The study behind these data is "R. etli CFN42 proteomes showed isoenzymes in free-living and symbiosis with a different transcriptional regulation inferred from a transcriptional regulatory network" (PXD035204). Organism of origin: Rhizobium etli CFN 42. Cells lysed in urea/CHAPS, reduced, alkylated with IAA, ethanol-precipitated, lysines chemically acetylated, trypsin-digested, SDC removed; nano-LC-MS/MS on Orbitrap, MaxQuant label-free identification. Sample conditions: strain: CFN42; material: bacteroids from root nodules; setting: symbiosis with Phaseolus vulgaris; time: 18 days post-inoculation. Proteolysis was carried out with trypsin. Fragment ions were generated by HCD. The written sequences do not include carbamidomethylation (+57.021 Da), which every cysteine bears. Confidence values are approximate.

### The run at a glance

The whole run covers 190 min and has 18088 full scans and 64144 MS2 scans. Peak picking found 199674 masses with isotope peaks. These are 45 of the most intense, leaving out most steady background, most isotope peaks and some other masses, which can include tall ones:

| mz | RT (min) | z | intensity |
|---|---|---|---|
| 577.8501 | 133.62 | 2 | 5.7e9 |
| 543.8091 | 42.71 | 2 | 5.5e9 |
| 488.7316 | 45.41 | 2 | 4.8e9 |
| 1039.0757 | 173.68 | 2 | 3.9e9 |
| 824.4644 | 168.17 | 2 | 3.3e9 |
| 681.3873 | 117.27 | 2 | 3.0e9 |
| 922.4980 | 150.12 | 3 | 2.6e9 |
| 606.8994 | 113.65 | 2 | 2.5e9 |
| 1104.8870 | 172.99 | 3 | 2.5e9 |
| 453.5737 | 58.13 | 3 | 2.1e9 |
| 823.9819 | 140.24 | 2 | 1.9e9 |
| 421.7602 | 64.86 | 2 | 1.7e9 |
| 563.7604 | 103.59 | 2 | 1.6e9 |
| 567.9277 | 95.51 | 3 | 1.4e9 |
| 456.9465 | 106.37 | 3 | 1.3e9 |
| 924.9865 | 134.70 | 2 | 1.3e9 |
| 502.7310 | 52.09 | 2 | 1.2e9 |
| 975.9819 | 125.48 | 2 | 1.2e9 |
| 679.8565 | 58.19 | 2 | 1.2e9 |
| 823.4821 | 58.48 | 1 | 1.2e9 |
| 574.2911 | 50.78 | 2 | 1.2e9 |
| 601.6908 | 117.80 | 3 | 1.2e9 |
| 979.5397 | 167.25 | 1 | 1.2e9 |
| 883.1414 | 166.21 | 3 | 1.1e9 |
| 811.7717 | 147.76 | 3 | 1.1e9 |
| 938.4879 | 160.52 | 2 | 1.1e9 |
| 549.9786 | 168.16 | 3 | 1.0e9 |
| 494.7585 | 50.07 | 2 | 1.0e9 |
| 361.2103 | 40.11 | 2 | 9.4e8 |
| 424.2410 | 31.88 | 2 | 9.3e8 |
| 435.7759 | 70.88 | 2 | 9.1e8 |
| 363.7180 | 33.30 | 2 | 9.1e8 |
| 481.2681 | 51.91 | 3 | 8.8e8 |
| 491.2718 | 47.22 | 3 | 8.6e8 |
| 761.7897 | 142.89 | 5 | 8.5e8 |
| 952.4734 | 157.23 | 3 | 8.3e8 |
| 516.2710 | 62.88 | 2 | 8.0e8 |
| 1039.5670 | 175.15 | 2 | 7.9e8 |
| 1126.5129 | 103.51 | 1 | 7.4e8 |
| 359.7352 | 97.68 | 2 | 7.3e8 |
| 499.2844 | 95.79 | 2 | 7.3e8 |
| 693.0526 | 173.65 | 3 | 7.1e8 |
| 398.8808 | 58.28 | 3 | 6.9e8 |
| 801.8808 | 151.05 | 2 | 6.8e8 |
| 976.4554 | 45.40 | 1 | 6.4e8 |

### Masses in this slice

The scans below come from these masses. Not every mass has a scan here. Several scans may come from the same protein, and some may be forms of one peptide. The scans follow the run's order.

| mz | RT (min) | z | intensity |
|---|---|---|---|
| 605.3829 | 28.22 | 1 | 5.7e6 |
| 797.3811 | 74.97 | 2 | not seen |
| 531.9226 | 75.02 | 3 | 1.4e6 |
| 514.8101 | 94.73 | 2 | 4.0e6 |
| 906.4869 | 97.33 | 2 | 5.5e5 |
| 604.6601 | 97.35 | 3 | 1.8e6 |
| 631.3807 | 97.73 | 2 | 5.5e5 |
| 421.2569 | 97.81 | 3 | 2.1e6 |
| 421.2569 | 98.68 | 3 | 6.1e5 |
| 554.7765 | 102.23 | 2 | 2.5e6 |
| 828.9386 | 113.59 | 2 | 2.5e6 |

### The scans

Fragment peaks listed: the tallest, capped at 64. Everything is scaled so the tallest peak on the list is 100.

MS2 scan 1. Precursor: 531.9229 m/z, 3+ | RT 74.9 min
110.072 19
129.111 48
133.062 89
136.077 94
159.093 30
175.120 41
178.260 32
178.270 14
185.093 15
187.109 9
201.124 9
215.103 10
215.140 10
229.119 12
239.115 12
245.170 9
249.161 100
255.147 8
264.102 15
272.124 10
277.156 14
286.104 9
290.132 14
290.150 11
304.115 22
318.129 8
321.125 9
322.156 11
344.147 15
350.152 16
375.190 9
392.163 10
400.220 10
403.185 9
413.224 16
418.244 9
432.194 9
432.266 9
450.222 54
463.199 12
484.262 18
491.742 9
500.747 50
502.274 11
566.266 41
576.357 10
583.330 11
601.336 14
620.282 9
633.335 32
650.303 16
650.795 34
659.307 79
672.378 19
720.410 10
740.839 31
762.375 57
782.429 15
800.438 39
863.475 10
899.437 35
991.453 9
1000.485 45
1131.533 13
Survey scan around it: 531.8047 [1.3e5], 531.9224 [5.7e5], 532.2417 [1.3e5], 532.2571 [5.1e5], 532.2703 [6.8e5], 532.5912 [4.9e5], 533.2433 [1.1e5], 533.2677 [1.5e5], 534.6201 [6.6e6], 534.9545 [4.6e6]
Assignments: 175.120 -> y1 | 418.244 -> y4 | 633.335 -> y6 | 762.375 -> y7 | 899.437 -> y8 | 450.222 -> y8^2 | 1000.485 -> y9 | 500.747 -> y9^2 | 1131.533 -> y10 | 566.266 -> y10^2 | 659.307 -> y11^2 | 740.839 -> y12^2 | 277.156 -> b2 | 491.742 -> y9-H2O^2 | 650.303 -> y11-H2O^2 | 650.795 -> y11-NH3^2 | 249.161 -> a2 | 239.115 -> int(TH) | 290.132 -> int(WM-CO) | 318.129 -> int(WM) | 322.156 -> int(YW-CO) | 350.152 -> int(YW) | 110.072 -> Imm-H | 136.077 -> Imm-Y | 159.093 -> Imm-W
Candidate sequences:
1. LYWMTHETNATAR (near certain)

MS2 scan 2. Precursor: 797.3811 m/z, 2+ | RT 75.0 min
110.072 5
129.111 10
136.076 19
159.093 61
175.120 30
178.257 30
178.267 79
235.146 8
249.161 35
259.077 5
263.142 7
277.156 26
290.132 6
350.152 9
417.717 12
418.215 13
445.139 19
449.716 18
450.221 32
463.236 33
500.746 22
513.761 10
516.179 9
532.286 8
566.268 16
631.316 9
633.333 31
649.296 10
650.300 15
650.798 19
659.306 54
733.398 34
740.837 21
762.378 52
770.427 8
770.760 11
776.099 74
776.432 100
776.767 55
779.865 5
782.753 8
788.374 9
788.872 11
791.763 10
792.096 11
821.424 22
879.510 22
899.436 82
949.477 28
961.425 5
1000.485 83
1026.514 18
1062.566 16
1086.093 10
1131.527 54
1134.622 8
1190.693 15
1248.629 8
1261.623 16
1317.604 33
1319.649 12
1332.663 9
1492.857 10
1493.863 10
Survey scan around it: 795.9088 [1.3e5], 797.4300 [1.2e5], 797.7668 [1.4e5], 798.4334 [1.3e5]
Same neutral mass as scan 1, at another charge and at about the same time. Recurring here: that scan's y8, y8^2, y9, y9^2, y10, y10^2, y11^2 and y12^2.
Assignments: 175.120 -> y1 | 532.286 -> y5 | 633.333 -> y6 | 762.378 -> y7 | 899.436 -> y8 | 450.221 -> y8^2 | 1000.485 -> y9 | 500.746 -> y9^2 | 1131.527 -> y10 | 566.268 -> y10^2 | 1317.604 -> y11 | 659.306 -> y11^2 | 740.837 -> y12^2 | 277.156 -> b2 | 463.236 -> b3 | 961.425 -> b7 | 650.300 -> y11-H2O^2 | 650.798 -> y11-NH3^2 | 249.161 -> a2 | 788.374 -> precursor-H2O^2 | 788.872 -> precursor-NH3^2 | 350.152 -> int(YW) | 110.072 -> Imm-H | 136.076 -> Imm-Y | 159.093 -> Imm-W
Candidate sequences:
1. LYWMTHETNATAR (near certain)

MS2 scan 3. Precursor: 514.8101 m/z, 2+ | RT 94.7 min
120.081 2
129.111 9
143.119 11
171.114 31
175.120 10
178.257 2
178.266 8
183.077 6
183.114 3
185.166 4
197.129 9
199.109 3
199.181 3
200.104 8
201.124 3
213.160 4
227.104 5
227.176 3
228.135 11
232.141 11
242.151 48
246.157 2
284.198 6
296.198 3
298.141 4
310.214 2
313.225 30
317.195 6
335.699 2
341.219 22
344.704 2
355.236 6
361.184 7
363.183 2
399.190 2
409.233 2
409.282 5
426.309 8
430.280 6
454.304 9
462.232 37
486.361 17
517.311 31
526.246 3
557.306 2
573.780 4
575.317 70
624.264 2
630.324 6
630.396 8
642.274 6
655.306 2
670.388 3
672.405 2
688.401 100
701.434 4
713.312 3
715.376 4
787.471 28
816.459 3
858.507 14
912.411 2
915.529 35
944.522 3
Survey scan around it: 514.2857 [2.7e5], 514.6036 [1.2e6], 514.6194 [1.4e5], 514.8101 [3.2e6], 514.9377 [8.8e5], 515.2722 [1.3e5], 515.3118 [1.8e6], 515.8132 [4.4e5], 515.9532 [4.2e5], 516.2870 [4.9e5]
Assignments: 175.120 -> y1 | 232.141 -> y2 | 361.184 -> y3 | 462.232 -> y4 | 575.317 -> y5 | 688.401 -> y6 | 344.704 -> y6^2 | 787.471 -> y7 | 858.507 -> y8 | 915.529 -> y9 | 171.114 -> b2 | 242.151 -> b3 | 341.219 -> b4 | 454.304 -> b5 | 557.306 -> y5-H2O | 670.388 -> y6-H2O | 335.699 -> y6-H2O^2 | 143.119 -> a2 | 313.225 -> a4 | 426.309 -> a5 | 185.166 -> int(VL-CO) | 199.181 -> int(LL-CO) | 213.160 -> int(VL) | 227.176 -> int(LL) | 228.135 -> int(GAV) | 284.198 -> int(AVL)
Candidate sequences:
1. LGAVLLTEGR (near certain)

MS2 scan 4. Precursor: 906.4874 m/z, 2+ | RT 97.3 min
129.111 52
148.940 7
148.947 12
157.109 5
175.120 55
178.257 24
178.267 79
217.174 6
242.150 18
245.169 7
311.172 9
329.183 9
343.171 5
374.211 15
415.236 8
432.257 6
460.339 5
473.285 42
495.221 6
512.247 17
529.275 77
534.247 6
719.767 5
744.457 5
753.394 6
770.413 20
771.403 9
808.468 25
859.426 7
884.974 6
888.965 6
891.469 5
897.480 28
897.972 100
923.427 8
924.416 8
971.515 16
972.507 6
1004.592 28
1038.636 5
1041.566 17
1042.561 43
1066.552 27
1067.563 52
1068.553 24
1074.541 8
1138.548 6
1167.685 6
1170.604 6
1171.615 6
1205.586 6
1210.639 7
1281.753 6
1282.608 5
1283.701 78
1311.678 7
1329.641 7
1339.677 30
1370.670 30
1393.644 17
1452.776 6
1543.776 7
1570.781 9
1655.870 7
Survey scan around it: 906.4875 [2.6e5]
Assignments: 175.120 -> y1 | 473.285 -> y4 | 770.413 -> y7 | 1041.566 -> y10 | 1170.604 -> y11 | 1283.701 -> y12 | 1655.870 -> y16 | 529.275 -> b5 | 771.403 -> b7 | 971.515 -> b9 | 1042.561 -> b10 | 1210.639 -> b12 | 1339.677 -> b13 | 1452.776 -> b14 | 157.109 -> y1-H2O | 343.171 -> y3-NH3 | 512.247 -> b5-NH3 | 753.394 -> b7-H2O | 897.480 -> precursor-H2O^2 | 897.972 -> precursor-NH3^2 | 1171.615 -> y11 M+1
Candidate sequences:
1. RLGSDIETVAPAELGQR (near certain)

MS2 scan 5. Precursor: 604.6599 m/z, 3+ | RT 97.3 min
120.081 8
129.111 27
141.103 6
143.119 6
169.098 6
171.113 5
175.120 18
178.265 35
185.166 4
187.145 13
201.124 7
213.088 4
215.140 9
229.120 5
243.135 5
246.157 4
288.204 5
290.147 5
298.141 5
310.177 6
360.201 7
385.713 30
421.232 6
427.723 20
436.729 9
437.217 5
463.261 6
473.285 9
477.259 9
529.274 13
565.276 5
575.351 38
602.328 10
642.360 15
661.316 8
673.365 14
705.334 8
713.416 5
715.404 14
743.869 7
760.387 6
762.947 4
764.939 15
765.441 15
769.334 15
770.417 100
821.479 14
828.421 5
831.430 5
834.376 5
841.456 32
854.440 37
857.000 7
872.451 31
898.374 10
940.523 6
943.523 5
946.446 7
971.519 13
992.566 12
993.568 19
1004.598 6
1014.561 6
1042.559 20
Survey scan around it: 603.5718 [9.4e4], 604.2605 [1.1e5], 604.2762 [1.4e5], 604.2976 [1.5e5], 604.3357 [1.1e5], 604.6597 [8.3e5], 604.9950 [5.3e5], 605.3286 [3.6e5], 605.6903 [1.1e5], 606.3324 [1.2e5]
The same neutral mass as scan 4, in a different charge state and at about the same time. Shared peaks include that scan's b5, b9, b10, y1, y4 and y7.
Assignments: 175.120 -> y1 | 360.201 -> y3 | 473.285 -> y4 | 602.328 -> y5 | 673.365 -> y6 | 770.417 -> y7 | 385.713 -> y7^2 | 841.456 -> y8 | 421.232 -> y8^2 | 940.523 -> y9 | 529.274 -> b5 | 642.360 -> b6 | 872.451 -> b8 | 436.729 -> b8^2 | 971.519 -> b9 | 1042.559 -> b10 | 854.440 -> b8-H2O | 427.723 -> b8-H2O^2 | 477.259 -> b9-H2O^2 | 943.523 -> a9 | 1014.561 -> a10 | 141.103 -> int(AP-CO) | 143.119 -> int(LG-CO) | 169.098 -> int(AP) | 171.113 -> int(LG) | 201.124 -> int(TV) | 215.140 -> int(IE-CO) | 229.120 -> int(DI) | 243.135 -> int(IE) | 298.141 -> int(PAE)
Candidate sequences:
1. RLGSDIETVAPAELGQR (near certain)

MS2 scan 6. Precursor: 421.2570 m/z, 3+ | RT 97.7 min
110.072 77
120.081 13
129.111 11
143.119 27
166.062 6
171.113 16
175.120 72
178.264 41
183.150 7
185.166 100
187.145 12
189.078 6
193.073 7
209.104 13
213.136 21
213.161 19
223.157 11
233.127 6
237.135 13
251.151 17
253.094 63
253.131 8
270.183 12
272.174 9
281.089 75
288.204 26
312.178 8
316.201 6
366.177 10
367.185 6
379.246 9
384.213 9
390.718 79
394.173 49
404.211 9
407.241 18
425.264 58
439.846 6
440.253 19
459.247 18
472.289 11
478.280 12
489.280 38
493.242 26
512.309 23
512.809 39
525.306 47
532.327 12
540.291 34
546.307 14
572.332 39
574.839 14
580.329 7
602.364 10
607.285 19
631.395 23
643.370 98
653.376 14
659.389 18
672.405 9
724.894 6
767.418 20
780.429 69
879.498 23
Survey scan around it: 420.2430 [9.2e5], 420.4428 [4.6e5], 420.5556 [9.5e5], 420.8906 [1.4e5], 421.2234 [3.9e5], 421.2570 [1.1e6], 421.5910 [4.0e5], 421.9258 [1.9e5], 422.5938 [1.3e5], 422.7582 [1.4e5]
Assignments: 175.120 -> y1 | 312.178 -> y2 | 459.247 -> y3 | 572.332 -> y4 | 643.370 -> y5 | 780.429 -> y6 | 390.718 -> y6^2 | 879.498 -> y7 | 440.253 -> y7^2 | 525.306 -> y9^2 | 574.839 -> y10^2 | 213.161 -> b2 | 270.183 -> b3 | 185.166 -> a2 | 143.119 -> int(GI-CO) | 171.113 -> int(GI) | 209.104 -> int(HA) | 237.135 -> int(VH) | 407.241 -> int(GIVH) | 110.072 -> Imm-H | 120.081 -> Imm-F
Candidate sequences:
1. LVGIVHAIFHR (near certain)

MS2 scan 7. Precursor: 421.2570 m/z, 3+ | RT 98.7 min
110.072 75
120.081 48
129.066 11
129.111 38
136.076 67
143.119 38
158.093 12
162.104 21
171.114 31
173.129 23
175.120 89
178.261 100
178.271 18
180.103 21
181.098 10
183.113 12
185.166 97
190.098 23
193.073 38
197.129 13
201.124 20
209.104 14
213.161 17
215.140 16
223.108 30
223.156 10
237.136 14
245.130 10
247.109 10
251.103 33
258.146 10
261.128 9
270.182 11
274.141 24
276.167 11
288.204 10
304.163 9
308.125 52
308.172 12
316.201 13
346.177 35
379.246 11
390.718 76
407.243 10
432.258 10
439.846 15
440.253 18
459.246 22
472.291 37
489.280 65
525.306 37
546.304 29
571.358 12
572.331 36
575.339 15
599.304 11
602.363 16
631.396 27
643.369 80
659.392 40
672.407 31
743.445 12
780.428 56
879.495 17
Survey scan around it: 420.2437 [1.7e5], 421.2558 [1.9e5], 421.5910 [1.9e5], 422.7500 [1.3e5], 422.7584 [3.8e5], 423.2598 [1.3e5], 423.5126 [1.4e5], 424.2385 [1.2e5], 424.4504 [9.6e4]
The same precursor as scan 6. Recurring here: scan 6's y3, y4, y5, y6, y6^2, y7, y7^2 and y9^2.
Assignments: 175.120 -> y1 | 459.246 -> y3 | 572.331 -> y4 | 643.369 -> y5 | 780.428 -> y6 | 390.718 -> y6^2 | 879.495 -> y7 | 440.253 -> y7^2 | 525.306 -> y9^2 | 213.161 -> b2 | 270.182 -> b3 | 158.093 -> y1-NH3 | 185.166 -> a2 | 308.172 -> int(VHA) | 407.243 -> int(GIVH) | 110.072 -> Imm-H | 120.081 -> Imm-F
Candidate sequences:
1. LVGIVHAIFHR (near certain)

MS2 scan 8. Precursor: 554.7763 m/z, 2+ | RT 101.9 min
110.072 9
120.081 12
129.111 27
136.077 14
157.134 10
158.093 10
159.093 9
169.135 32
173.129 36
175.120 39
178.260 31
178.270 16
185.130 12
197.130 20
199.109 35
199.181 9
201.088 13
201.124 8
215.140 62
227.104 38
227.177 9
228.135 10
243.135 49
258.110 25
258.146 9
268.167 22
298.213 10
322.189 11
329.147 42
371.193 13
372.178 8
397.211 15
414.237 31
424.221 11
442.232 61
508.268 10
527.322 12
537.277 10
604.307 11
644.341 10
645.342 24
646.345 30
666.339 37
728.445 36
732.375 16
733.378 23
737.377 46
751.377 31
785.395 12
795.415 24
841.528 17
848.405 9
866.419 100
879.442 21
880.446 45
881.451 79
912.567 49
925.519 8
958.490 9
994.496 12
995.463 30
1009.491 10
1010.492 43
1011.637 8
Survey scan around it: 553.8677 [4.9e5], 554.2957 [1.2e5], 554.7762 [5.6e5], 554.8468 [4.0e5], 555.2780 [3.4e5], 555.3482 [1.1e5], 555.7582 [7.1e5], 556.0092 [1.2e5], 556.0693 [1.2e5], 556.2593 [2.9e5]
Assignments: 175.120 -> y1 | 322.189 -> y2 | 508.268 -> y3 | 666.339 -> y5 | 737.377 -> y6 | 866.419 -> y7 | 995.463 -> y8 | 243.135 -> b2 | 372.178 -> b3 | 158.093 -> y1-NH3 | 848.405 -> y7-H2O | 215.140 -> a2 | 258.110 -> int(EAG) | 120.081 -> Imm-F | 159.093 -> Imm-W
Candidate sequences:
1. LEEAGTWFR (near certain)

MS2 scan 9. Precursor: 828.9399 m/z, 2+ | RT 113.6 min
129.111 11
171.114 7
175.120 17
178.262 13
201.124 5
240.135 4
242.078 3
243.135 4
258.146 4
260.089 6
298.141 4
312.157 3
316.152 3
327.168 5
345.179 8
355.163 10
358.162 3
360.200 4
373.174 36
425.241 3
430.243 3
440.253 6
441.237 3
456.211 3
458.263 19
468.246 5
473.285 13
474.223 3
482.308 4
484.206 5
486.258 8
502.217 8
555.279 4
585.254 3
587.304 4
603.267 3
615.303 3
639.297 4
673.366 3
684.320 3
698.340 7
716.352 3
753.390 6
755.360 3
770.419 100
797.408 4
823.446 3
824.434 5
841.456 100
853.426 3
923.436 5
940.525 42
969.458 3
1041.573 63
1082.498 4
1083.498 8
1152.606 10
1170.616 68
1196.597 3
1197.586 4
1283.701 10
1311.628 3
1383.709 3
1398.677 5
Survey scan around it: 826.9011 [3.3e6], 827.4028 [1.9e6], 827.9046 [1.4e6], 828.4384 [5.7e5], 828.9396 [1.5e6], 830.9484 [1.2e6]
Assignments: 175.120 -> y1 | 360.200 -> y3 | 473.285 -> y4 | 673.366 -> y6 | 770.419 -> y7 | 841.456 -> y8 | 940.525 -> y9 | 1041.573 -> y10 | 1170.616 -> y11 | 1283.701 -> y12 | 171.114 -> b2 | 258.146 -> b3 | 373.174 -> b4 | 486.258 -> b5 | 615.303 -> b6 | 716.352 -> b7 | 753.390 -> y7-NH3 | 823.446 -> y8-H2O | 824.434 -> y8-NH3 | 1152.606 -> y11-H2O | 240.135 -> b3-H2O | 355.163 -> b4-H2O | 468.246 -> b5-H2O | 698.340 -> b7-H2O | 797.408 -> b8-H2O | 345.179 -> a4 | 458.263 -> a5 | 587.304 -> a6 | 201.124 -> int(TV) | 242.078 -> int(GSD-H2O) | 243.135 -> int(IE) | 260.089 -> int(GSD) | 298.141 -> int(PAE) | 316.152 -> int(SDI) | 358.162 -> int(DIE)
Candidate sequences:
1. LGSDIETVAPAELGQR isolated at M+1 (near certain)

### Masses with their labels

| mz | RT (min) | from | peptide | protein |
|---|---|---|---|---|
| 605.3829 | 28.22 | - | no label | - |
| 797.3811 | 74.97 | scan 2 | LYWMTHETNATAR | Probable acetyltransferase protein (Q2K7T7) |
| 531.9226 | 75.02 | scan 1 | LYWMTHETNATAR | Probable acetyltransferase protein (Q2K7T7) |
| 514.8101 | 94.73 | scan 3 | LGAVLLTEGR | Probable sarcosine oxidase protein (Q2K6B0) |
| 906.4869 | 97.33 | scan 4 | RLGSDIETVAPAELGQR | Probable sarcosine oxidase protein (Q2K6B0) |
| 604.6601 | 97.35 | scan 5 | RLGSDIETVAPAELGQR | Probable sarcosine oxidase protein (Q2K6B0) |
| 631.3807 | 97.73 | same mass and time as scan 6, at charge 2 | LVGIVHAIFHR | Probable acetyltransferase protein (Q2K7T7) |
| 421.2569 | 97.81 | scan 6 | LVGIVHAIFHR | Probable acetyltransferase protein (Q2K7T7) |
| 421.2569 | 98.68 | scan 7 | LVGIVHAIFHR | Probable acetyltransferase protein (Q2K7T7) |
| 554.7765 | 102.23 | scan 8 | LEEAGTWFR | Probable sarcosine oxidase protein (Q2K6B0) |
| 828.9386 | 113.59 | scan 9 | LGSDIETVAPAELGQR isolated at M+1 | Probable sarcosine oxidase protein (Q2K6B0) |

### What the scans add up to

- Scans 1, 2, 6 and 7: 2 peptides of Probable acetyltransferase protein (RHE_CH02319, Q2K7T7). These scans cover residues 62-72 and 117-129 of its 148 residues.
- Scans 3, 4, 5, 8 and 9: 4 peptides of Probable sarcosine oxidase protein (RHE_CH02858, Q2K6B0). These scans cover residues 104-120, 277-285 and 357-366 of its 381 residues.